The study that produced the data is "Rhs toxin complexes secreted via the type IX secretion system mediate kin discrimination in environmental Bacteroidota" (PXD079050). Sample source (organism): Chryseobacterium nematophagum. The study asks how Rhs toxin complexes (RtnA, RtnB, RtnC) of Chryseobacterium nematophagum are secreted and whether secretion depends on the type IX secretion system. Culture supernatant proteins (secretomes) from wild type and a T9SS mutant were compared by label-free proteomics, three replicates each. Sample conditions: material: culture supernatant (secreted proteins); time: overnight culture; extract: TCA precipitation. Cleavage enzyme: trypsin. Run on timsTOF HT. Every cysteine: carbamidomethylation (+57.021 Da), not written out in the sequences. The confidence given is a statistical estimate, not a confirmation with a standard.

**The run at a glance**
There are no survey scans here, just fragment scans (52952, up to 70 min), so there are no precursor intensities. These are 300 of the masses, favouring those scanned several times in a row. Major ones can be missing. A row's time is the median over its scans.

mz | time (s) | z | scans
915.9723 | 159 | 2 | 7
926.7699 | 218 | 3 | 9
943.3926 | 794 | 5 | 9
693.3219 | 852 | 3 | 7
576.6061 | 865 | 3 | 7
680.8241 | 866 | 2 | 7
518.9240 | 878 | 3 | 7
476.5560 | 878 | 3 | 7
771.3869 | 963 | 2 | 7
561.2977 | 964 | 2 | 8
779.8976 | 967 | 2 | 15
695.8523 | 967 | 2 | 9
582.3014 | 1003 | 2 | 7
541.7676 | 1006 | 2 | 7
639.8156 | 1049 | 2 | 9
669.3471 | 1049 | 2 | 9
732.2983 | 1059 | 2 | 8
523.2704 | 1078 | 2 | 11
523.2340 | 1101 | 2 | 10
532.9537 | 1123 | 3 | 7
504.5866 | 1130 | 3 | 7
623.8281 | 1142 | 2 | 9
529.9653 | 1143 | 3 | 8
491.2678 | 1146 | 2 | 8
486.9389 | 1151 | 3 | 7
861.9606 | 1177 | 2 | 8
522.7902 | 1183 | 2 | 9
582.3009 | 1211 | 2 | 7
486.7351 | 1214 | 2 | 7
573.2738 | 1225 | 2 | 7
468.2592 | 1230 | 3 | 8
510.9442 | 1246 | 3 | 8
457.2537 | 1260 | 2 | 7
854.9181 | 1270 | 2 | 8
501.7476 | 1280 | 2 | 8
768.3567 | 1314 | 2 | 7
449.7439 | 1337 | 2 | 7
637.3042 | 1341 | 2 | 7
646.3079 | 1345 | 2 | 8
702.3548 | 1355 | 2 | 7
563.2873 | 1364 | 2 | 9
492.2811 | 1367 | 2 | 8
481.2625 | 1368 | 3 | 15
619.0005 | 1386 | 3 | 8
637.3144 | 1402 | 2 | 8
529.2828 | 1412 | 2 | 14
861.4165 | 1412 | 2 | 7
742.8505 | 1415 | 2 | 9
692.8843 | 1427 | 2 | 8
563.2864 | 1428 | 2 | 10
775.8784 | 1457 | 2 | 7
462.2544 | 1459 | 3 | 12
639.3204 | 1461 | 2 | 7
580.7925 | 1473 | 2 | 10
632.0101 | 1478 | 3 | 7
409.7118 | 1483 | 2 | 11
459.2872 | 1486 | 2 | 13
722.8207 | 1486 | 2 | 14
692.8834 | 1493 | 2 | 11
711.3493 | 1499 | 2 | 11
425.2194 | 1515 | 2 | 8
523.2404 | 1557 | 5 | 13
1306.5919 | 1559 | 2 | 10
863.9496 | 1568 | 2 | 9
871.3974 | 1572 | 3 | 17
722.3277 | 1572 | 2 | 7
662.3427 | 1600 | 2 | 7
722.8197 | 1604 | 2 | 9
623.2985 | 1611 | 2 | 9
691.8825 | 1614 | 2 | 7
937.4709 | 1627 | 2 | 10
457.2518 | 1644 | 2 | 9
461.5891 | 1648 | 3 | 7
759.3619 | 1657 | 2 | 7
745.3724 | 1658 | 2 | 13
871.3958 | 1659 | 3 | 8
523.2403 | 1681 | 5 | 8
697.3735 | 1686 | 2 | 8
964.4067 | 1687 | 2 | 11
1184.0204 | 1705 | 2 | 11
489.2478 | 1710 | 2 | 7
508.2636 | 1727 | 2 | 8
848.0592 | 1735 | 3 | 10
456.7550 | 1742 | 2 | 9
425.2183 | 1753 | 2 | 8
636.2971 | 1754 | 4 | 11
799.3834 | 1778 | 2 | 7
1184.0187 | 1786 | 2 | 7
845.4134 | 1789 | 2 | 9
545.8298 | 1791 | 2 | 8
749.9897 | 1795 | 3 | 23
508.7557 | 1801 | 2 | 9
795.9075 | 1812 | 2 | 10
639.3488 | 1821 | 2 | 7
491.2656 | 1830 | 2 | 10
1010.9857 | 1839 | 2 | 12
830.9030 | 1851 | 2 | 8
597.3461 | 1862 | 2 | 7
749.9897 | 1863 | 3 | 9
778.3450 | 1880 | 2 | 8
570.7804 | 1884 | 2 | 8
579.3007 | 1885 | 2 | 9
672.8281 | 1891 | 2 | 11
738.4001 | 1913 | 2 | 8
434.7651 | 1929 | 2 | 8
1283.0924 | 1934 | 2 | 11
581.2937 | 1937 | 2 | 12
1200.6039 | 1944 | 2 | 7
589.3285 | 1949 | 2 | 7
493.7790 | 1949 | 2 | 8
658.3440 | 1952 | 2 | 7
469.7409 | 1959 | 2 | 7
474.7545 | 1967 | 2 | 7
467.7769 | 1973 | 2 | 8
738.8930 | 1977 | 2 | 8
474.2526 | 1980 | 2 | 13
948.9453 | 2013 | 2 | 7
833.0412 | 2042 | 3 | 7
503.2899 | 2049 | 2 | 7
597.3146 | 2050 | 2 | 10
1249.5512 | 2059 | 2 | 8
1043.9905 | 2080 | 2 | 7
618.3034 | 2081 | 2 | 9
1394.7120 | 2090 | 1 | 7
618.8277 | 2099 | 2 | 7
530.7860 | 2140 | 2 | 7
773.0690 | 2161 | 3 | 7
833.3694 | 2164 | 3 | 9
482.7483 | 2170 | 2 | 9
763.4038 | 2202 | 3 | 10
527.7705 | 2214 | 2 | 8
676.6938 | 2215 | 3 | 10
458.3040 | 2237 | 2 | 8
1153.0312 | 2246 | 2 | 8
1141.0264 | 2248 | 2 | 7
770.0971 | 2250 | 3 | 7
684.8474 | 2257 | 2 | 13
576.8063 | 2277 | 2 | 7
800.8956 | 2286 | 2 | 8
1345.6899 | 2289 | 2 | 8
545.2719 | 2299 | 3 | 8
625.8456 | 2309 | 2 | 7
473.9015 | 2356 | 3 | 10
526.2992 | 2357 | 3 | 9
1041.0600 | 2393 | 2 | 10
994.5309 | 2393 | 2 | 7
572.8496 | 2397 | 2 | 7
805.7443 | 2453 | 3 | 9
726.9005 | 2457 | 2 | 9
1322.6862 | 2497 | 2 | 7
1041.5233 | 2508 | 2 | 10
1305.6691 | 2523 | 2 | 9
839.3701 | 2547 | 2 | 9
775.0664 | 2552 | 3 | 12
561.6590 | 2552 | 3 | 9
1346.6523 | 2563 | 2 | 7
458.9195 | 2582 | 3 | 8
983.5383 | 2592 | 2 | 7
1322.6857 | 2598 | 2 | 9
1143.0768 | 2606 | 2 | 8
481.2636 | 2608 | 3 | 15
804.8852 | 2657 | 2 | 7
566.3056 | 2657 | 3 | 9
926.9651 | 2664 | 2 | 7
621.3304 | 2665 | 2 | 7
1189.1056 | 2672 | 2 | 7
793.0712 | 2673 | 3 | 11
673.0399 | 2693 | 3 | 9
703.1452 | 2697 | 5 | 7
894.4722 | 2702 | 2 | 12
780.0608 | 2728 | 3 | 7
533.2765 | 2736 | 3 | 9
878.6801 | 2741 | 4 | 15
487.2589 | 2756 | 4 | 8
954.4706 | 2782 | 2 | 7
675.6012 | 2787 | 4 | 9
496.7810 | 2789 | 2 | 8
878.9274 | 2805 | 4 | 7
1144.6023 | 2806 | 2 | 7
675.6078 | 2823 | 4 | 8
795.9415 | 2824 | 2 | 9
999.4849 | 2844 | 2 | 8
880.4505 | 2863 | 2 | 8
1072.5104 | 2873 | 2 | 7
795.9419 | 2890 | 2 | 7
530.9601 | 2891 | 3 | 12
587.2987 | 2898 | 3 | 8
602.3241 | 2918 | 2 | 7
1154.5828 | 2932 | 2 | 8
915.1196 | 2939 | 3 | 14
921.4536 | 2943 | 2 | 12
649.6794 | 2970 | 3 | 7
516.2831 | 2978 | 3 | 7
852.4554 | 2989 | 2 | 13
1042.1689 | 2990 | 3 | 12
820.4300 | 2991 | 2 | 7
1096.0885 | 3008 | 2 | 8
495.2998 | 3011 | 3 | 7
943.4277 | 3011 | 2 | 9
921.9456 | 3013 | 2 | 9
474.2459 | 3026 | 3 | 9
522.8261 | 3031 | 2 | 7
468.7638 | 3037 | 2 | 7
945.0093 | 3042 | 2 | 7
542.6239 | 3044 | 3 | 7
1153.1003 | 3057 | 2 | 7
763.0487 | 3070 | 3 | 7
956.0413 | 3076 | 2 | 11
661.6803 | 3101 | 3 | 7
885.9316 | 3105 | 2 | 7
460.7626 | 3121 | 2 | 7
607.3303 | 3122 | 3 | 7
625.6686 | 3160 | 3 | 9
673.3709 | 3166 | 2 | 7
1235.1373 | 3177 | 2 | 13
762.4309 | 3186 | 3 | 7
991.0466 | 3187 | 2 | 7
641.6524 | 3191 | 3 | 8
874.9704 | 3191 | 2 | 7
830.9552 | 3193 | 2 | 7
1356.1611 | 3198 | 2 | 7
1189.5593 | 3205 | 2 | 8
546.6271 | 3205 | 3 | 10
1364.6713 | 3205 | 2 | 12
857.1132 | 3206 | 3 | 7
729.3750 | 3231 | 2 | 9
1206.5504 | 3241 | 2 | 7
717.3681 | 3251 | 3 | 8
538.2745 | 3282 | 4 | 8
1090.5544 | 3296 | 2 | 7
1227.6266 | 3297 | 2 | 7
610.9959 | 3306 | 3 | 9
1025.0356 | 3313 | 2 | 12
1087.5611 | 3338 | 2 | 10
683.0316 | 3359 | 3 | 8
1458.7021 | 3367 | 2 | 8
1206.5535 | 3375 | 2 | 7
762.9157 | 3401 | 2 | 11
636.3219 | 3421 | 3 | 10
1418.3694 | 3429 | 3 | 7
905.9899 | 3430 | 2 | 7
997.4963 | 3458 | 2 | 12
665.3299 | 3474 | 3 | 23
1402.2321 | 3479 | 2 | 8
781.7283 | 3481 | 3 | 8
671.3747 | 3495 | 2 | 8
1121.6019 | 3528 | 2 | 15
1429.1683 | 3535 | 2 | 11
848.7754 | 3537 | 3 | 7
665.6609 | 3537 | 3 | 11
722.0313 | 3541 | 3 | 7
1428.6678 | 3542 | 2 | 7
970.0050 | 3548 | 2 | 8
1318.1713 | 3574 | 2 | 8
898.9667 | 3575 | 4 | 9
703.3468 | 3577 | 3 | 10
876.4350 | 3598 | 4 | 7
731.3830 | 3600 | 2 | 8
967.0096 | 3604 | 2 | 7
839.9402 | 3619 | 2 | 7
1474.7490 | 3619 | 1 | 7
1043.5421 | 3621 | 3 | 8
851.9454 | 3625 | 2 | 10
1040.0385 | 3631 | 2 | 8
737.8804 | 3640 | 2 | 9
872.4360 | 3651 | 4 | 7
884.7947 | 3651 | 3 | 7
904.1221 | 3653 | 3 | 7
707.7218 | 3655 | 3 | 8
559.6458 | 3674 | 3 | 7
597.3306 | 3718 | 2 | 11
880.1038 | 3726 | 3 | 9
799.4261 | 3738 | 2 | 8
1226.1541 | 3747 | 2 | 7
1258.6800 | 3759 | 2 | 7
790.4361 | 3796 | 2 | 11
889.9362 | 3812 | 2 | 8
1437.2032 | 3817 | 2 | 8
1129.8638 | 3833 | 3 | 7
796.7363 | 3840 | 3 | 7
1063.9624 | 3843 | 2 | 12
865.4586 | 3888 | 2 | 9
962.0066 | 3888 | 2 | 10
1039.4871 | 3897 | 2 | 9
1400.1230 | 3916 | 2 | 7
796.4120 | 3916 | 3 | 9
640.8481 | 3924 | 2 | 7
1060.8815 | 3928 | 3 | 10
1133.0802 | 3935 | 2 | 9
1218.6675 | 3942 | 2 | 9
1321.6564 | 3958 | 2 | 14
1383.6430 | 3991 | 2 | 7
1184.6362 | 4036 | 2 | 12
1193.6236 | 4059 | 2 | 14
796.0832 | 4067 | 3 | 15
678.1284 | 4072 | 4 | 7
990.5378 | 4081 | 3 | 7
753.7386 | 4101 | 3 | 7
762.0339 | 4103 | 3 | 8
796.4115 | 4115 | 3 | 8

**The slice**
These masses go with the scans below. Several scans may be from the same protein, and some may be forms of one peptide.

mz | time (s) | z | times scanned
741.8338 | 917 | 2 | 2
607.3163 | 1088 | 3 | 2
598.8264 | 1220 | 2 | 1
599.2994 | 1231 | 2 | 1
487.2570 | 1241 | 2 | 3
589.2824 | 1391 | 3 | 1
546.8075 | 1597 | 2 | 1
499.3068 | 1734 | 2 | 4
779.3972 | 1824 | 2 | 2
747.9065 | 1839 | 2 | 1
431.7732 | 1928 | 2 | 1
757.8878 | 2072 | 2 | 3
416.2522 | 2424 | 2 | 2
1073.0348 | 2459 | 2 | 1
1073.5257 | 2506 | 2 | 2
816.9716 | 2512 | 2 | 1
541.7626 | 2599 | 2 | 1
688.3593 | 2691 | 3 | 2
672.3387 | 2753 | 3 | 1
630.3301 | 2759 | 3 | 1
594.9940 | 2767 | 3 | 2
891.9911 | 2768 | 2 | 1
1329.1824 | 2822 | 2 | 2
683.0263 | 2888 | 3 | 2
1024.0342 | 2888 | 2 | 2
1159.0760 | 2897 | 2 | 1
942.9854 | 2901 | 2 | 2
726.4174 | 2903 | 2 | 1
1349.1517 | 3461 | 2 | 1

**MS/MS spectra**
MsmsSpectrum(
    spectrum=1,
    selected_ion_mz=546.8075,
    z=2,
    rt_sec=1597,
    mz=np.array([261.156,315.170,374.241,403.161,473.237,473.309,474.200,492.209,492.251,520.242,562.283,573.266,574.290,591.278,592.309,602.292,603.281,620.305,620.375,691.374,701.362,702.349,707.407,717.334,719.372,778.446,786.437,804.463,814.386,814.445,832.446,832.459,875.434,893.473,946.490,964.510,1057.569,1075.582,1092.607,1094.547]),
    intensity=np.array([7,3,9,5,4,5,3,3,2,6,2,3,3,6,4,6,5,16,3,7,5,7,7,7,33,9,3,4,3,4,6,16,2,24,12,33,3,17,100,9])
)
Interpretation: KADASFVLNK
ID confidence: 99%
Source protein: Alkyl hydroperoxide reductase (D1632_09665, A0A3M7LCQ6)
Annotation: 261.156 y2+ +NK | 374.241 y3+ +L | 473.309 y4+ +V | 620.375 y5+ +F | 707.407 y6+ +S | 778.446 y7+ +A | 893.473 y8+ +D | 964.510 y9+ +A | 315.170 b3+ +KAD | 473.237 b5+ +AS | 620.305 b6+ +F | 719.372 b7+ +V | 832.459 b8+ +L | 946.490 b9+ +N | 602.292 b6-H2O+ | 603.281 b6-NH3+ | 701.362 b7-H2O+ | 702.349 b7-NH3+ | 814.445 b8-H2O+ | 592.309 a6+ | 691.374 a7+ | 804.463 a8+ | 1092.607 parent+

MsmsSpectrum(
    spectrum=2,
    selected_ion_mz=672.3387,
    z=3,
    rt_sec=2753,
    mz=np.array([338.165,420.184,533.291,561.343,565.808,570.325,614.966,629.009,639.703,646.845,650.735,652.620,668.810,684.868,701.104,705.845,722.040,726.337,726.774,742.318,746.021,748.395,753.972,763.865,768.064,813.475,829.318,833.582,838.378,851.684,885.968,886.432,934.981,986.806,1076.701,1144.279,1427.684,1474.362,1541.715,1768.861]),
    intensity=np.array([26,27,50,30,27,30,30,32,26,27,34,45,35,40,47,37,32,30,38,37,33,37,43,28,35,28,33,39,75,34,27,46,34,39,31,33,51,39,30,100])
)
Interpretation: FVLEVPKEYAPYQ[Deamidated]GMSR
ID confidence: 40%
Lower-ranked matches: something unlisted (confidence 60%)
Source protein: Alkyl hydroperoxide reductase (D1632_09665, A0A3M7LCQ6), if the peptide is right
Annotation: 742.318 y6+ | 420.184 y7++ +P | 1427.684 y12+ | 763.865 y13++ +V | 1768.861 y15+ +LE | 813.475 b7+ | 570.325 b5-H2O+

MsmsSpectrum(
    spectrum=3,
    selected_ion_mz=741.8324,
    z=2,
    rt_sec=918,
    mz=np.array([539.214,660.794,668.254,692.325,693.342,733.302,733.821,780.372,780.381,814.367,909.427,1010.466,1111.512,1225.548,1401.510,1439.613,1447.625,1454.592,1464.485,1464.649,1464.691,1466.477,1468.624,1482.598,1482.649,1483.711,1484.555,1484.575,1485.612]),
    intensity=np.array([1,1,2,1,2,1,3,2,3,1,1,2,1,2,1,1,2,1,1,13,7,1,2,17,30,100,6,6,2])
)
Interpretation: QENTTESTSETQK
ID confidence: 90%
Source protein: Hemin ABC transporter substrate-binding protein (D1632_13135, A0A3M7L7H0)
Annotation: 693.342 y6+ | 780.372 y7+ +S | 909.427 y8+ +E | 1010.466 y9+ +T | 1111.512 y10+ +T | 1225.548 y11+ +N | 1482.649 parent+

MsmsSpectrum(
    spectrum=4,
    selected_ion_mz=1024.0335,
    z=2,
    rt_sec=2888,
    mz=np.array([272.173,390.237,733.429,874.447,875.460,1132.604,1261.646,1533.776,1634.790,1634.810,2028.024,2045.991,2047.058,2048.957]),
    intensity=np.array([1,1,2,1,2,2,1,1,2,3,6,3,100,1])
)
Interpretation: WLITNSAEGGGLDMVIDKK
ID confidence: 90%
Source protein: Alkyl hydroperoxide reductase (D1632_09665, A0A3M7LCQ6)
Annotation: 390.237 y3+ +DKK | 733.429 y6+ +MVI | 1132.604 y11+ | 1261.646 y12+ +E | 1533.776 y15+ +NSA | 1634.810 y16+ +T | 874.447 y17++ +I | 272.173 a2+ | 2047.058 parent+

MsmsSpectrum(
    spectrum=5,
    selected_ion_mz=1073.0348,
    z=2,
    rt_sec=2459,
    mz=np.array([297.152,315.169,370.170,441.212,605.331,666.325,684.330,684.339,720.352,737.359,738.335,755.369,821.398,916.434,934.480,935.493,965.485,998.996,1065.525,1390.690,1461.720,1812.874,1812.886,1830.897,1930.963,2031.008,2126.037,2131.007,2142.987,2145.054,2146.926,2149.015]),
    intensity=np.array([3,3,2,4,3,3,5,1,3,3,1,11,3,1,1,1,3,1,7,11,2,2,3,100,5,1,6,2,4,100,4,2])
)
Interpretation: NTVPGSQAPDLMITDSNGSIK
ID confidence: 99%
Source protein: Alkyl hydroperoxide reductase (D1632_09665, A0A3M7LCQ6)
Annotation: 605.331 y6+ | 720.352 y7+ +D | 821.398 y8+ +T | 934.480 y9+ +I | 1065.525 y10+ +M | 1390.690 y13+ +PDL | 1461.720 y14+ +A | 1830.897 y18+ | 965.485 y19++ +V | 2031.008 y20+ +T | 315.169 b3+ +NTV | 684.330 b7+ | 755.369 b8+ +A | 1812.874 y18-H2O+ | 297.152 b3-H2O+ | 666.325 b7-H2O+ | 737.359 b8-H2O+ | 738.335 b8-NH3+ | 2145.054 parent+ | 370.170 int PGSQ | 441.212 int PGSQA

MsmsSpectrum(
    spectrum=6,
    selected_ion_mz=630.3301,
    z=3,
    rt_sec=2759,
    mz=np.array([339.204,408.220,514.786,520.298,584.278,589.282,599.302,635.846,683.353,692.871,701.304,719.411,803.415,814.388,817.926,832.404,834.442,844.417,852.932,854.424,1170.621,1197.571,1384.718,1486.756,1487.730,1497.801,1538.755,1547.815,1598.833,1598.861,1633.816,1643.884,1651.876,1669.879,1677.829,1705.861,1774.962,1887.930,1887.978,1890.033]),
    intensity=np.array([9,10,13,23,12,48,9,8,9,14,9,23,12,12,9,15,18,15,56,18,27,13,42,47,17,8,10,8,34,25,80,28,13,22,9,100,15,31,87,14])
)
Interpretation: ALAFSGVHCINPTIFNK
ID confidence: 90%
Source protein: Nucleotidyltransferase family protein (D1631_02160, A0A3M7TCS5)
Annotation: 408.220 y3+ +FNK | 719.411 y6+ +PTI | 1486.756 y13+ | 1633.816 y14+ +F | 852.932 y15++ +A | 844.417 y15-NH3++

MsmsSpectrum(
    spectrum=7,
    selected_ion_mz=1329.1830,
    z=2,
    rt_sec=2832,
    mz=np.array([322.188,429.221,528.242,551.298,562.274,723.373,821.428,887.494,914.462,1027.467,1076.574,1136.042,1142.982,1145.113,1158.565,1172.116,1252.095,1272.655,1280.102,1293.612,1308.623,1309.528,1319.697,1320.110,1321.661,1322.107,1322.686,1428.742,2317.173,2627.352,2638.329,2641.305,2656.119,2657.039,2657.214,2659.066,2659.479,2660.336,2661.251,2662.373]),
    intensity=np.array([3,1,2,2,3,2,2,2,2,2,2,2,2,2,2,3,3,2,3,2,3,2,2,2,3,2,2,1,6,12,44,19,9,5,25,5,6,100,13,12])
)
Interpretation: none found

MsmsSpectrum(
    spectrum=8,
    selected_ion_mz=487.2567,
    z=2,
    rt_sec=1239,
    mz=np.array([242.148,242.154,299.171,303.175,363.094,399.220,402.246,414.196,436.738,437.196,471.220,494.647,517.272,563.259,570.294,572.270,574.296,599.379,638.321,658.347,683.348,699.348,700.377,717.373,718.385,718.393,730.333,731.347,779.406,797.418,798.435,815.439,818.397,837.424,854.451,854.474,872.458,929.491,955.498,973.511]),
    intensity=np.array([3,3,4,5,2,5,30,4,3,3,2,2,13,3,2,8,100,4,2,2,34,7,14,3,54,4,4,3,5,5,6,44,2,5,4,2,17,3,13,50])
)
Interpretation: no reliable match

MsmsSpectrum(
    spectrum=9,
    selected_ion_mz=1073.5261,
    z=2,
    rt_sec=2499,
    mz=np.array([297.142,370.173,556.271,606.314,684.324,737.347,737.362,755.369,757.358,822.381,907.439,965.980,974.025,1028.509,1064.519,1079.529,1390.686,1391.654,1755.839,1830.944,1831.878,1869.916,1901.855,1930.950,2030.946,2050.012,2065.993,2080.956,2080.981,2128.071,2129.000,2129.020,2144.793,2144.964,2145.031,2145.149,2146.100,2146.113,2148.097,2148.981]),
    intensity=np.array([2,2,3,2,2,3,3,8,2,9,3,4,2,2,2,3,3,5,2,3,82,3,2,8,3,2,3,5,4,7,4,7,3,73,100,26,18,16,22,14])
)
Relative to scan 5, this peptide measures about 0.98 Da heavier. Shared peaks include that scan's b7+ and b8+. Moved by the same mass, divided by the ion's charge: scan 5's y6+ to 606.314, y8+ to 822.381, y13+ to 1391.654, y18+ to 1831.878, y19++ to 965.980.
Interpretation: NTVPGSQAPDLMITDSN[Deamidated]GSIK
ID confidence: 55%
Lower-ranked matches: something unlisted (confidence 45%)
Source protein: Alkyl hydroperoxide reductase (D1632_09665, A0A3M7LCQ6), if the peptide is right
Annotation: 606.314 y6+ | 822.381 y8+ +TD | 1391.654 y13+ | 1831.878 y18+ | 1930.950 y19+ +V | 965.980 y19++ | 556.271 b6+ | 684.324 b7+ +Q | 755.369 b8+ +A | 907.439 y18-H2O++ | 737.362 b8-H2O+ | 1064.519 parent-H2O++ | 370.173 int PGSQ

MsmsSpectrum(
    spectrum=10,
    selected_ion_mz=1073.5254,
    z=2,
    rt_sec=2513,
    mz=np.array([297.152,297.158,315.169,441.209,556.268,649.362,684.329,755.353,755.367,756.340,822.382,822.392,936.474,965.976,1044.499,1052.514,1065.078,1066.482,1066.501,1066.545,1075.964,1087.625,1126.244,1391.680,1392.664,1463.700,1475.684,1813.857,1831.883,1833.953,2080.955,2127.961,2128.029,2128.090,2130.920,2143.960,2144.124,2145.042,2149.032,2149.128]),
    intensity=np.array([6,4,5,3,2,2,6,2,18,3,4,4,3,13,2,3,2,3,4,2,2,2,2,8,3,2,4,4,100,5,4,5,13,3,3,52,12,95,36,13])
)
Interpretation: NTVPGSQAPDLMITDSN[Deamidated]GSIK
ID confidence: 45%
Lower-ranked matches: something unlisted (confidence 55%)
Source protein: Alkyl hydroperoxide reductase (D1632_09665, A0A3M7LCQ6), if the peptide is right
Annotation: 822.382 y8+ | 1066.501 y10+ +MI | 1391.680 y13+ +PDL | 1831.883 y18+ | 965.976 y19++ +V | 315.169 b3+ +NTV | 556.268 b6+ +PGS | 684.329 b7+ +Q | 755.367 b8+ +A | 1813.857 y18-H2O+ | 297.158 b3-H2O+ | 441.209 int PGSQA

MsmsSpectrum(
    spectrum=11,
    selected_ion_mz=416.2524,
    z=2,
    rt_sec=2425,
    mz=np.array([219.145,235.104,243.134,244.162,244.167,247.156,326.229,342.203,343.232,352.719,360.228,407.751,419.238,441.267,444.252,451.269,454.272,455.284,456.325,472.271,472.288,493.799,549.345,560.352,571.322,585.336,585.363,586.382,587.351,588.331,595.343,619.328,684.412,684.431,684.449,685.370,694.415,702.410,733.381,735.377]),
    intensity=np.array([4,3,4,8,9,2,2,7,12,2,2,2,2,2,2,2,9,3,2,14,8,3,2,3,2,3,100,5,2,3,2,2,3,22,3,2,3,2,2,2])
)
Interpretation: FVLEVPK
ID confidence: 99%
Source protein: Alkyl hydroperoxide reductase (D1632_09665, A0A3M7LCQ6)
Annotation: 244.167 y2+ +PK | 343.232 y3+ +V | 472.271 y4+ +E | 585.363 y5+ +L | 684.431 y6+ +V | 360.228 b3+ +FVL | 588.331 b5+ +EV | 454.272 y4-H2O+ | 219.145 a2+ | 243.134 int LE | 342.203 int VLE | 441.267 int VLEV

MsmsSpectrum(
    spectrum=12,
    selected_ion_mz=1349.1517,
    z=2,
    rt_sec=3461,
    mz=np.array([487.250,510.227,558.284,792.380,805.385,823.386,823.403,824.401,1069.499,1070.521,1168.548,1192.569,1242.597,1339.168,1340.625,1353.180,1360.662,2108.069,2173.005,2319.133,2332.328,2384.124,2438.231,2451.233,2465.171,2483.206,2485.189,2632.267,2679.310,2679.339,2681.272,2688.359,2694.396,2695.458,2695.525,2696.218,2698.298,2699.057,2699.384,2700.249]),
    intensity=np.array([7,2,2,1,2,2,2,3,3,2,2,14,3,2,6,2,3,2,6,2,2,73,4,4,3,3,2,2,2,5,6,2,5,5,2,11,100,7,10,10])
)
Interpretation: DVVPNPSNPSEVFFVNYSFAPNEK
ID confidence: 90%
Source protein: T9SS C-terminal target domain-containing protein (D1632_15845, A0A3M7L9A0)
Annotation: 487.250 y4+ | 558.284 y5+ +A | 792.380 y7+ +SF | 1069.499 y9+ +NY | 1168.548 y10+ +V | 2173.005 y19+ | 2384.124 y21+ +PN | 1192.569 y21++ | 2483.206 y22+ +V | 823.386 b8+ | 2465.171 y22-H2O+ | 805.385 b8-H2O+ | 1340.625 parent-NH3++ | 510.227 int PNPSN

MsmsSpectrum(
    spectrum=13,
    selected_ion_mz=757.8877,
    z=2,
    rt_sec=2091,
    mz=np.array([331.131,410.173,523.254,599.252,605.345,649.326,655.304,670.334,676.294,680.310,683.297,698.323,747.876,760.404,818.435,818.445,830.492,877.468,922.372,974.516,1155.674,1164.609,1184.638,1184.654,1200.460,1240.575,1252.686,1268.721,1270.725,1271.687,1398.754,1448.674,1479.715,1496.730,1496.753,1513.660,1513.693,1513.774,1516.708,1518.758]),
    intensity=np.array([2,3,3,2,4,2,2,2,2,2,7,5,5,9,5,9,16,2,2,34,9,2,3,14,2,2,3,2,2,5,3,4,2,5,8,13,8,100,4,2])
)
Interpretation: ENSPLPTNSVTDIK
ID confidence: 90%
Source protein: T9SS C-terminal target domain-containing protein (D1632_15845, A0A3M7L9A0)
Annotation: 877.468 y8+ | 974.516 y9+ +P | 1184.654 y11+ +PL | 1271.687 y12+ +S | 523.254 b5-H2O+

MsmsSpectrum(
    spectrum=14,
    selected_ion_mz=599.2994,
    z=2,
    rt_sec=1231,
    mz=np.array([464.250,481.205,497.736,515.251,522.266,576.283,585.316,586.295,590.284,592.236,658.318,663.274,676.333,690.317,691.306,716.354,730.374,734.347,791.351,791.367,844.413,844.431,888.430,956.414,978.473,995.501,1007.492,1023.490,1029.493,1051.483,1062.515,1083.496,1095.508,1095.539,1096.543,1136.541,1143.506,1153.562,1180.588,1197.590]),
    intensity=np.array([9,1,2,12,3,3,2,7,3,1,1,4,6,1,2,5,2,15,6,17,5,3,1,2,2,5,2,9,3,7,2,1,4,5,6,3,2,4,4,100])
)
Interpretation: TTYRPDGPYK
ID confidence: 99%
Source protein: T9SS C-terminal target domain-containing protein (D1632_15845, A0A3M7L9A0)
Annotation: 464.250 y4+ | 676.333 y6+ +PD | 995.501 y8+ +YR | 1096.543 y9+ +T | 522.266 b4+ | 734.347 b6+ +PD | 791.367 b7+ +G | 888.430 b8+ +P | 1051.483 b9+ +Y | 658.318 y6-H2O+ | 978.473 y8-NH3+ | 1023.490 a9+ | 1197.590 parent+

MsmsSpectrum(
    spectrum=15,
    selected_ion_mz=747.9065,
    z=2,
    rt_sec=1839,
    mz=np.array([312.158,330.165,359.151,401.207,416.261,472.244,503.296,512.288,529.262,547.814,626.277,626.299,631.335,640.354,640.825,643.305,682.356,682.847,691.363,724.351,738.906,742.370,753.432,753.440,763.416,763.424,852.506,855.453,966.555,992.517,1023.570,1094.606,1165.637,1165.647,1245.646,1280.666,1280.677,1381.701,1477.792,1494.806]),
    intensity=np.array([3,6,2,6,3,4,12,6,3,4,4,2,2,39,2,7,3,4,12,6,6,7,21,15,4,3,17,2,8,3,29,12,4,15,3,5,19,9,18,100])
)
Interpretation: ITDAAGNVIHSAVAR
ID confidence: 99%
Source protein: T9SS C-terminal target domain-containing protein (D1632_15845, A0A3M7L9A0)
Annotation: 416.261 y4+ | 503.296 y5+ +S | 640.354 y6+ +H | 753.440 y7+ +I | 852.506 y8+ +V | 966.555 y9+ +N | 1023.570 y10+ +G | 512.288 y10++ | 1094.606 y11+ +A | 547.814 y11++ | 1165.647 y12+ +A | 1280.666 y13+ +D | 1381.701 y14+ +T | 691.363 y14++ | 330.165 b3+ +ITD | 401.207 b4+ +A | 472.244 b5+ +A | 529.262 b6+ +G | 643.305 b7+ +N | 742.370 b8+ +V | 855.453 b9+ +I | 992.517 b10+ +H | 682.356 y14-H2O++ | 682.847 y14-NH3++ | 312.158 b3-H2O+ | 626.277 b7-NH3+ | 724.351 b8-H2O+ | 738.906 parent-H2O++ | 1494.806 parent+

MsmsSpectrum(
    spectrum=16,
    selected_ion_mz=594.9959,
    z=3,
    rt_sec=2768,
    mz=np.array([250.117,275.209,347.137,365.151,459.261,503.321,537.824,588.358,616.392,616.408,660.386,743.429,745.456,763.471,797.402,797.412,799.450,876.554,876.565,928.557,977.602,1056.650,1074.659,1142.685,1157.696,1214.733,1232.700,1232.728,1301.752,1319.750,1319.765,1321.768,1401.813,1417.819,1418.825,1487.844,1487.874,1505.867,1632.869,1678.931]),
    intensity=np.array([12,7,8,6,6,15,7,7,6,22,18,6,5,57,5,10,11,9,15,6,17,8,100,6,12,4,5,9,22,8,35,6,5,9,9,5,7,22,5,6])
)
Interpretation: NYSVSGTPTIFLLDKK
ID confidence: 99%
Source protein: Alkyl hydroperoxide reductase (D1632_09665, A0A3M7LCQ6)
Annotation: 275.209 y2+ +KK | 503.321 y4+ +LD | 616.408 y5+ +L | 763.471 y6+ +F | 876.554 y7+ +I | 977.602 y8+ +T | 1074.659 y9+ +P | 537.824 y9++ | 588.358 y10++ +T | 1232.728 y11+ +G | 1319.750 y12+ +S | 660.386 y12++ | 1418.825 y13+ +V | 1505.867 y14+ +S | 365.151 b3+ +NYS | 745.456 y6-H2O+ | 1056.650 y9-H2O+ | 1157.696 y10-H2O+ | 1214.733 y11-H2O+ | 1301.752 y12-H2O+ | 1401.813 y13-NH3+ | 1487.844 y14-H2O+ | 347.137 b3-H2O+ | 250.117 a2+ | 459.261 int PTIF

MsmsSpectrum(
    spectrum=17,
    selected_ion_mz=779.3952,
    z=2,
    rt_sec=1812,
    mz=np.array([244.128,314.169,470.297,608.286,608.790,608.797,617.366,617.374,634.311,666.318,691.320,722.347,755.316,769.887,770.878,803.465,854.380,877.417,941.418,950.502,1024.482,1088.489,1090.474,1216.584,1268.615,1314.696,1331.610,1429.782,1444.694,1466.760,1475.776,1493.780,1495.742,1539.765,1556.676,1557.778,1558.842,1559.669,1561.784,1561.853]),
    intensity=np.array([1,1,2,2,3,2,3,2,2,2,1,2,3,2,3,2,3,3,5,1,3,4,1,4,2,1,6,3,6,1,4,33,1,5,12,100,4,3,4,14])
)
Interpretation: ILDKFSVM[Oxidation]SQAM[Oxidation]R
ID confidence: 99%
Source protein: Alkyl hydroperoxide reductase (D1632_09665, A0A3M7LCQ6)
Annotation: 608.286 y5+ | 755.316 y6+ +M[Oxidation] | 854.380 y7+ +V | 941.418 y8+ +S | 1088.489 y9+ +F | 1216.584 y10+ +K | 608.797 y10++ | 1331.610 y11+ +D | 1444.694 y12+ +L | 470.297 b4+ | 617.366 b5+ +F | 803.465 b7+ +SV | 950.502 b8+ +M[Oxidation] | 691.320 y6-CH4SO+ | 877.417 y8-CH4SO+ | 1024.482 y9-CH4SO+ | 770.878 parent-NH3++ | 1557.778 parent+

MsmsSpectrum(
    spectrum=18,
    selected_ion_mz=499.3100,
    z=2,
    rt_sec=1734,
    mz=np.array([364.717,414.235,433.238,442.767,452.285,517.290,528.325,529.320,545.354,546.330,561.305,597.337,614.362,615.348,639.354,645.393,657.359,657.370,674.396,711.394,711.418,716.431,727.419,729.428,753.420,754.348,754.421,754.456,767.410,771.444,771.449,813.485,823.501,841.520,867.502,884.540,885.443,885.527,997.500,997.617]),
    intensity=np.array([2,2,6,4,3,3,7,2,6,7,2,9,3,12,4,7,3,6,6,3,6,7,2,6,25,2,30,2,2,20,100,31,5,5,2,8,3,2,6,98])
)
Interpretation: IAPAVLASQK
ID confidence: 90%
Source protein: Alkyl hydroperoxide reductase (D1632_09665, A0A3M7LCQ6)
Annotation: 433.238 y4+ | 546.330 y5+ +L | 645.393 y6+ +V | 716.431 y7+ +A | 813.485 y8+ +P | 442.767 y9++ +A | 452.285 b5+ | 867.502 y9-NH3+

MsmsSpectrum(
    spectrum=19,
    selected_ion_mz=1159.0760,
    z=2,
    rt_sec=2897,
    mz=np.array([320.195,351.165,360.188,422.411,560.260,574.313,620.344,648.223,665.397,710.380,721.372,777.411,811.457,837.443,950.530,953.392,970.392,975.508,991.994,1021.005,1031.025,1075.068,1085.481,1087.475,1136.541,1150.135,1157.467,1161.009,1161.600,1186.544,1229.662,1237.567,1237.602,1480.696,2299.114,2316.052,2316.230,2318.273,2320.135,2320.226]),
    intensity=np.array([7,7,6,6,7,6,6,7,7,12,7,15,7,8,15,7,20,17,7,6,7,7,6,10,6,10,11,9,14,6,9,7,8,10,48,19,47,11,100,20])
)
Interpretation: VASGIYFVLMTNEDGSDKATAK
ID confidence: 60%
Lower-ranked matches: something unlisted (confidence 40%)
Source protein: T9SS C-terminal target domain-containing protein (D1632_15845, A0A3M7L9A0), if the peptide is right
Annotation: 777.411 y8+ | 1480.696 y14+ | 837.443 b8+ | 950.530 b9+ +L

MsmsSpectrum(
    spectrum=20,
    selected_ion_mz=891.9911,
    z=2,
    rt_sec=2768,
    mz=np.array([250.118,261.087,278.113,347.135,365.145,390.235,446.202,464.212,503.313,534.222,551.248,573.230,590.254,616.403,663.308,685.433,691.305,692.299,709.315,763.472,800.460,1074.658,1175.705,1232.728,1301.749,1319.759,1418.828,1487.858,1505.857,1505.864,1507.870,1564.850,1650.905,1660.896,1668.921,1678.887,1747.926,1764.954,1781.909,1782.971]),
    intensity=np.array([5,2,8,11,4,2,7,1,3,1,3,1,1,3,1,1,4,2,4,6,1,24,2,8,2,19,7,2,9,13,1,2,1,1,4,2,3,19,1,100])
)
The same neutral mass as scan 16, at another charge and at about the same time. The peaks in common include that scan's b3+, y5+, y6+, y9+, y11+, y12+, y13+ and y14+.
Interpretation: NYSVSGTPTIFLLDKK
ID confidence: 99%
Source protein: Alkyl hydroperoxide reductase (D1632_09665, A0A3M7LCQ6)
Annotation: 390.235 y3+ +DKK | 616.403 y5+ +LL | 763.472 y6+ +F | 1074.658 y9+ +PTI | 1175.705 y10+ +T | 1232.728 y11+ +G | 1319.759 y12+ +S | 1418.828 y13+ +V | 1505.857 y14+ +S | 1668.921 y15+ +Y | 278.113 b2+ +NY | 365.145 b3+ +S | 464.212 b4+ +V | 551.248 b5+ +S | 709.315 b7+ +GT | 1301.749 y12-H2O+ | 1487.858 y14-H2O+ | 1650.905 y15-H2O+ | 261.087 b2-NH3+ | 347.135 b3-H2O+ | 446.202 b4-H2O+ | 534.222 b5-NH3+ | 590.254 b6-H2O+ | 691.305 b7-H2O+ | 250.118 a2+ | 1782.971 parent+ | 685.433 int PTIFLL

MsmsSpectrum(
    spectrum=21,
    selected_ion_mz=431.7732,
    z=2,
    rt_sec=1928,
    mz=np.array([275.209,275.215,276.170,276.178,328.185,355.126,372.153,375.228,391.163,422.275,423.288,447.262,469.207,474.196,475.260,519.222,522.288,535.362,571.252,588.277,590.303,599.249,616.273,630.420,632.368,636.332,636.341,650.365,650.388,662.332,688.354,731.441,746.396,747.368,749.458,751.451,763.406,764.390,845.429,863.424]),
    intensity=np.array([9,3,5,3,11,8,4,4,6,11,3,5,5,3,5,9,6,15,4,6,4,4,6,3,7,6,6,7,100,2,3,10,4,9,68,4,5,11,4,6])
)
Interpretation: IVDFLKK
ID confidence: 98%
Source protein: Nucleotidyltransferase family protein (D1631_02160, A0A3M7TCS5)
Annotation: 275.209 y2+ +KK | 535.362 y4+ +FL | 650.388 y5+ +D | 749.458 y6+ +V | 375.228 y6++ | 328.185 b3+ +IVD | 475.260 b4+ +F | 632.368 y5-H2O+ | 731.441 y6-H2O+ | 447.262 a4+

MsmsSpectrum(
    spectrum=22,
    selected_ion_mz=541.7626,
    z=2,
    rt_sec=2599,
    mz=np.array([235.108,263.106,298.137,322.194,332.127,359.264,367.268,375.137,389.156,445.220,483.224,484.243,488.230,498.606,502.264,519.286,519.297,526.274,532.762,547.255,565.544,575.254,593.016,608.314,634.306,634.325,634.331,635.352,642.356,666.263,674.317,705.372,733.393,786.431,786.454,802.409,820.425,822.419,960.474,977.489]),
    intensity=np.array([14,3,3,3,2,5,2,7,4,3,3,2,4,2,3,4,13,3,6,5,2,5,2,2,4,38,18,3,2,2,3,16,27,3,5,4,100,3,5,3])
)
Interpretation: DFSVDCLVK
ID confidence: 99%
Source protein: Alkyl hydroperoxide reductase (D1632_09665, A0A3M7LCQ6)
Annotation: 359.264 y3+ +LVK | 519.297 y4+ +C | 634.325 y5+ +D | 733.393 y6+ +V | 820.425 y7+ +S | 263.106 b2+ +DF | 802.409 y7-H2O+ | 332.127 b3-H2O+ | 235.108 a2+ | 532.762 parent-H2O++ | 375.137 int VDC

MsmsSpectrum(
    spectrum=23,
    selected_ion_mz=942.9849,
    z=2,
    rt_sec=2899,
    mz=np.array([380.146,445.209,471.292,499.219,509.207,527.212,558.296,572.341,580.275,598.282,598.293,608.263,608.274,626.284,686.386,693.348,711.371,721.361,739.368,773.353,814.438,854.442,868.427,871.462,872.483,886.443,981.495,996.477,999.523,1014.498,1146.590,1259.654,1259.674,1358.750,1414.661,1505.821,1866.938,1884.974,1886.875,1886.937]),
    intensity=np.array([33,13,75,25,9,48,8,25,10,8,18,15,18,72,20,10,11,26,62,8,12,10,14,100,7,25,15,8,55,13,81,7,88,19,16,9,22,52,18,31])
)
Interpretation: TYDFVLFQGQNTPVQK
ID confidence: 99%
Source protein: Alkyl hydroperoxide reductase (D1632_09665, A0A3M7LCQ6)
Annotation: 471.292 y4+ | 572.341 y5+ +T | 686.386 y6+ +N | 814.438 y7+ +Q | 871.462 y8+ +G | 999.523 y9+ +Q | 1146.590 y10+ +F | 1259.674 y11+ +L | 1358.750 y12+ +V | 1505.821 y13+ +F | 380.146 b3+ +TYD | 527.212 b4+ +F | 626.284 b5+ +V | 739.368 b6+ +L | 886.443 b7+ +F | 1014.498 b8+ +Q | 1414.661 b12+ | 854.442 y8-NH3+ | 981.495 y9-H2O+ | 509.207 b4-H2O+ | 608.274 b5-H2O+ | 721.361 b6-H2O+ | 868.427 b7-H2O+ | 996.477 b8-H2O+ | 499.219 a4+ | 711.371 a6+

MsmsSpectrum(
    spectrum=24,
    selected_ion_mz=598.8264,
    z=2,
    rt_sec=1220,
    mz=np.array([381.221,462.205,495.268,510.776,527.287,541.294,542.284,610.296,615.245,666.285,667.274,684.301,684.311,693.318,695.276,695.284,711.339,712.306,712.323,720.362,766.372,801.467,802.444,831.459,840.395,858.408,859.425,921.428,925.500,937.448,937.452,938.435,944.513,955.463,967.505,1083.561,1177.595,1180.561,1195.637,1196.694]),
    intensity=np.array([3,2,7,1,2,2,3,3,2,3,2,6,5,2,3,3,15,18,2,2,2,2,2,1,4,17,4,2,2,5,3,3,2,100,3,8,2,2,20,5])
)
Interpretation: LKPFTDNHPK
ID confidence: 99%
Source protein: Nucleotidyltransferase family protein (D1631_02160, A0A3M7TCS5)
Annotation: 381.221 y3+ +HPK | 495.268 y4+ +N | 610.296 y5+ +D | 711.339 y6+ +T | 858.408 y7+ +F | 955.463 y8+ +P | 1083.561 y9+ +K | 542.284 y9++ | 840.395 y7-H2O+ | 937.452 y8-H2O+ | 938.435 y8-NH3+ | 712.306 int PFTDNH

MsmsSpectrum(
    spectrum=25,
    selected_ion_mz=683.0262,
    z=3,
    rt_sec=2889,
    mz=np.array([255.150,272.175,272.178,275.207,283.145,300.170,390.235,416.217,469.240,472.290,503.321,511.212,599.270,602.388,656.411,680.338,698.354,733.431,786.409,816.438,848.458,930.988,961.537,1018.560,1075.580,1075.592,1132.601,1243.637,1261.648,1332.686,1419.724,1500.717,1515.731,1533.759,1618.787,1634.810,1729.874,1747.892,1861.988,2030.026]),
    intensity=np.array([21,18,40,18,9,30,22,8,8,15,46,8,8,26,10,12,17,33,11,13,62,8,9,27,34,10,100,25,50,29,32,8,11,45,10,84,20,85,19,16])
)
Same neutral mass as scan 4, at another charge and at about the same time. Shared peaks include that scan's y3+, y6+, y11+, y12+, y15+ and y16+.
Interpretation: WLITNSAEGGGLDMVIDKK
ID confidence: 99%
Source protein: Alkyl hydroperoxide reductase (D1632_09665, A0A3M7LCQ6)
Annotation: 275.207 y2+ +KK | 390.235 y3+ +D | 503.321 y4+ +I | 602.388 y5+ +V | 733.431 y6+ +M | 848.458 y7+ +D | 961.537 y8+ +L | 1018.560 y9+ +G | 1075.580 y10+ +G | 1132.601 y11+ +G | 1261.648 y12+ +E | 1332.686 y13+ +A | 1419.724 y14+ +S | 1533.759 y15+ +N | 1634.810 y16+ +T | 1747.892 y17+ +I | 930.988 y18++ +L | 300.170 b2+ +WL | 786.409 b7+ | 416.217 y7-NH3++ | 1243.637 y12-H2O+ | 1515.731 y15-H2O+ | 1729.874 y17-H2O+ | 698.354 b6-NH3+ | 272.175 a2+

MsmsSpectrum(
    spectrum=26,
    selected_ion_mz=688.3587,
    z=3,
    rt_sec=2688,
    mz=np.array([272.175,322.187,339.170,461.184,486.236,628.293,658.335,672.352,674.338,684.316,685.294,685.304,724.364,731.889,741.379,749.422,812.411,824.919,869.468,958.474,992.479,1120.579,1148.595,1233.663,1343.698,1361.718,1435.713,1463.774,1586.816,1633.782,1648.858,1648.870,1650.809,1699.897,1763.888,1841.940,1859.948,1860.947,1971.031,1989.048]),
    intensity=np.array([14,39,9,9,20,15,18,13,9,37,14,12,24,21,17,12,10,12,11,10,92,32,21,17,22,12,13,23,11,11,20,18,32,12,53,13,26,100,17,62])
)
Against scan 25, the neutral mass is about 16.00 Da heavier. Shifted by that mass: that scan's y6+ to 749.422, y11+ to 1148.595, y14+ to 1435.713, y16+ to 1650.809, y17+ to 1763.888.
Interpretation: WLITNSAEGGGLDM[Oxidation]VIDKK
ID confidence: 90%
Source protein: Alkyl hydroperoxide reductase (D1632_09665, A0A3M7LCQ6)
Annotation: 749.422 y6+ | 1148.595 y11+ | 1435.713 y14+ +SAE | 1650.809 y16+ +TN | 1763.888 y17+ +I | 1586.816 y16-CH4SO+ | 1633.782 y16-NH3+ | 1699.897 y17-CH4SO+ | 1859.948 y18-NH3+ | 272.175 a2+

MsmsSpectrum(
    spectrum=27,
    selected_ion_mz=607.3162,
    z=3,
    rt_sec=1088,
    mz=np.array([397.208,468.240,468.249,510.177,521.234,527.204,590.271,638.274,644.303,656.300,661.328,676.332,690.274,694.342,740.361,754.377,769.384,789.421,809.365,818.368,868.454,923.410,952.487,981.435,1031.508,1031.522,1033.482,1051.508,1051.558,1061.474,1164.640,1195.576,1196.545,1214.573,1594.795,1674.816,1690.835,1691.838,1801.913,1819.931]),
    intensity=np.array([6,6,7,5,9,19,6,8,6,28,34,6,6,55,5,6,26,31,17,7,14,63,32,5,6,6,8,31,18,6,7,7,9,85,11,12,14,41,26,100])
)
Interpretation: KPSNNDIVYKGNTQNK
ID confidence: 99%
Source protein: Alkyl hydroperoxide reductase (D1632_09665, A0A3M7LCQ6)
Annotation: 661.328 y6+ | 789.421 y7+ +K | 952.487 y8+ +Y | 1051.558 y9+ +V | 1164.640 y10+ +I | 754.377 y13++ +NND | 1594.795 y14+ +S | 1691.838 y15+ +P | 656.300 b6+ | 769.384 b7+ +I | 868.454 b8+ +V | 1031.522 b9+ +Y | 644.303 y6-NH3+ | 468.240 y8-NH3++ | 1674.816 y15-NH3+ | 1819.931 parent+
Probably co-isolated: YKNDPEAYSK [z=2] - 397.208 y3+ | 468.249 y4+ | 521.234 b4+ | 694.342 y6+ | 809.365 y7+ | 818.368 b7+ | 923.410 y8+ | 981.435 b8+ | 1051.508 y9+

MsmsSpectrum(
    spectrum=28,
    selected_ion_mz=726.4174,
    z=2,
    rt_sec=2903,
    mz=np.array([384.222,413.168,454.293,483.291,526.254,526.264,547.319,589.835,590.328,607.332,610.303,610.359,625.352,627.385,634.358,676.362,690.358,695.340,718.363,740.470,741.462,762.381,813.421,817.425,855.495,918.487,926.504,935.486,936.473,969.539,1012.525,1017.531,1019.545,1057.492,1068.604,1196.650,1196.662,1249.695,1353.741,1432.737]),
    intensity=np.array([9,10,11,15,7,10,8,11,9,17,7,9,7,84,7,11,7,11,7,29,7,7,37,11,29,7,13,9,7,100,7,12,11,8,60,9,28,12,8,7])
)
Interpretation: ALAQVNDIPLLER
ID confidence: 99%
Source protein: Nucleotidyltransferase family protein (D1631_02160, A0A3M7TCS5)
Annotation: 627.385 y5+ | 740.470 y6+ +I | 855.495 y7+ +D | 969.539 y8+ +N | 1068.604 y9+ +V | 1196.662 y10+ +Q | 634.358 y11++ +A | 384.222 b4+ | 483.291 b5+ +V | 610.359 y5-NH3+ | 589.835 y10-H2O++ | 590.328 y10-NH3++ | 1249.695 y11-H2O+ | 625.352 y11-H2O++ | 695.340 b7-NH3+

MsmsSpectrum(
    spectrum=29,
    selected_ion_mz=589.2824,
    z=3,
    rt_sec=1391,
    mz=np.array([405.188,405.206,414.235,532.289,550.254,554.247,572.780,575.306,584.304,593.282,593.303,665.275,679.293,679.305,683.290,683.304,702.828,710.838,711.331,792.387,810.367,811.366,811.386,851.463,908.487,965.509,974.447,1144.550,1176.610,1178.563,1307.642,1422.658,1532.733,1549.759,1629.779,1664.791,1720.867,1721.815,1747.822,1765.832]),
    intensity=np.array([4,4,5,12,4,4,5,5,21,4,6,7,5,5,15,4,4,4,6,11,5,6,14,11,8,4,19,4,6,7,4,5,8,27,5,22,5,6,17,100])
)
Interpretation: TDKNYGIYKEEYDK
ID confidence: 99%
Source protein: Alkyl hydroperoxide reductase (D1632_09665, A0A3M7LCQ6)
Annotation: 554.247 y4+ | 683.290 y5+ +E | 811.386 y6+ +K | 974.447 y7+ +Y | 1144.550 y9+ +GI | 572.780 y9++ | 711.331 y11++ +NY | 1549.759 y12+ +K | 1664.791 y13+ +D | 679.305 b6+ | 792.387 b7+ +I | 810.367 b13++ | 665.275 y5-H2O+ | 702.828 y11-NH3++ | 1532.733 y12-NH3+ | 1765.832 parent+ | 550.254 int YKEE

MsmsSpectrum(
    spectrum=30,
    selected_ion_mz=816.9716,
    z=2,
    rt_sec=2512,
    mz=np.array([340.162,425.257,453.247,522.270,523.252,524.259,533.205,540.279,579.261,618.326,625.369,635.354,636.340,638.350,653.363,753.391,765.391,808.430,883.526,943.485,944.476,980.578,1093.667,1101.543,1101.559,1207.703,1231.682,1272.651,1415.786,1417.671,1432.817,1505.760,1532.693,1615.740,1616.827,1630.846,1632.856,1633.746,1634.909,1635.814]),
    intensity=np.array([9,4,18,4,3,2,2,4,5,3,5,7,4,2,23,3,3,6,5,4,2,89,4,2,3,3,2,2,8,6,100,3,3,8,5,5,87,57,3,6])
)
Interpretation: no reliable match

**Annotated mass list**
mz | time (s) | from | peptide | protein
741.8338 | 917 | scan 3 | QENTTESTSETQK | Hemin ABC transporter substrate-binding protein (A0A3M7L7H0)
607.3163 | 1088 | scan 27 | KPSNNDIVYKGNTQNK | Alkyl hydroperoxide reductase (A0A3M7LCQ6)
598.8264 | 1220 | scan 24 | LKPFTDNHPK | Nucleotidyltransferase family protein (A0A3M7TCS5)
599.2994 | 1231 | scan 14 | TTYRPDGPYK | T9SS C-terminal target domain-containing protein (A0A3M7L9A0)
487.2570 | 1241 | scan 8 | unassigned | -
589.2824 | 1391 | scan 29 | TDKNYGIYKEEYDK | Alkyl hydroperoxide reductase (A0A3M7LCQ6)
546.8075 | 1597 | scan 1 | KADASFVLNK | Alkyl hydroperoxide reductase (A0A3M7LCQ6)
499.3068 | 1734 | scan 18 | IAPAVLASQK | Alkyl hydroperoxide reductase (A0A3M7LCQ6)
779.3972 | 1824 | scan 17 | ILDKFSVM[Oxidation]SQAM[Oxidation]R | Alkyl hydroperoxide reductase (A0A3M7LCQ6)
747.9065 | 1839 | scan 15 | ITDAAGNVIHSAVAR | T9SS C-terminal target domain-containing protein (A0A3M7L9A0)
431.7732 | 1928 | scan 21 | IVDFLKK | Nucleotidyltransferase family protein (A0A3M7TCS5)
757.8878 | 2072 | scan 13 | ENSPLPTNSVTDIK | T9SS C-terminal target domain-containing protein (A0A3M7L9A0)
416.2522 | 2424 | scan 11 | FVLEVPK | Alkyl hydroperoxide reductase (A0A3M7LCQ6)
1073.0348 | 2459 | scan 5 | NTVPGSQAPDLMITDSNGSIK | Alkyl hydroperoxide reductase (A0A3M7LCQ6)
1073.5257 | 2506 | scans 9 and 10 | NTVPGSQAPDLMITDSN[Deamidated]GSIK (uncertain) | Alkyl hydroperoxide reductase (A0A3M7LCQ6), if the peptide is right
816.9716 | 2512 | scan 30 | unassigned | -
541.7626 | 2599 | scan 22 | DFSVDCLVK | Alkyl hydroperoxide reductase (A0A3M7LCQ6)
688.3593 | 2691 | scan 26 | WLITNSAEGGGLDM[Oxidation]VIDKK | Alkyl hydroperoxide reductase (A0A3M7LCQ6)
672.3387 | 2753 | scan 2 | FVLEVPKEYAPYQ[Deamidated]GMSR (only a guess) | Alkyl hydroperoxide reductase (A0A3M7LCQ6), if the peptide is right
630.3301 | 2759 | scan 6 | ALAFSGVHCINPTIFNK | Nucleotidyltransferase family protein (A0A3M7TCS5)
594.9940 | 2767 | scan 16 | NYSVSGTPTIFLLDKK | Alkyl hydroperoxide reductase (A0A3M7LCQ6)
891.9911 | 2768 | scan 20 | NYSVSGTPTIFLLDKK | Alkyl hydroperoxide reductase (A0A3M7LCQ6)
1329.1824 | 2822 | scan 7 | unassigned | -
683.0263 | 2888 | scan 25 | WLITNSAEGGGLDMVIDKK | Alkyl hydroperoxide reductase (A0A3M7LCQ6)
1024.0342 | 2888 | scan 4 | WLITNSAEGGGLDMVIDKK | Alkyl hydroperoxide reductase (A0A3M7LCQ6)
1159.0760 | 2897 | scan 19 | VASGIYFVLMTNEDGSDKATAK (uncertain) | T9SS C-terminal target domain-containing protein (A0A3M7L9A0), if the peptide is right
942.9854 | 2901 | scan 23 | TYDFVLFQGQNTPVQK | Alkyl hydroperoxide reductase (A0A3M7LCQ6)
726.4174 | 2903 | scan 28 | ALAQVNDIPLLER | Nucleotidyltransferase family protein (A0A3M7TCS5)
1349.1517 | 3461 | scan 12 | DVVPNPSNPSEVFFVNYSFAPNEK | T9SS C-terminal target domain-containing protein (A0A3M7L9A0)

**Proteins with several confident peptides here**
- Scans 1, 4, 5, 11, 16, 17, 18, 20, 22, 23, 25, 26, 27 and 29: 11 peptides of Alkyl hydroperoxide reductase (D1632_09665, A0A3M7LCQ6). These scans cover residues 36-51, 60-66, 77-120, 132-144, 149-162, 290-299, 312-332, 418-433 and 440-449 of its 449 residues. Scans 2, 9 and 10 may belong here too.
- Scans 6, 21, 24 and 28: 4 peptides of Nucleotidyltransferase family protein (D1631_02160, A0A3M7TCS5). These scans cover residues 14-36, 60-66 and 173-189 of its 237 residues.
- Scans 12, 13, 14 and 15: 4 peptides of T9SS C-terminal target domain-containing protein (D1632_15845, A0A3M7L9A0). These scans cover residues 301-310, 368-391, 610-623 and 685-699 of its 741 residues. Scan 19 may belong here too.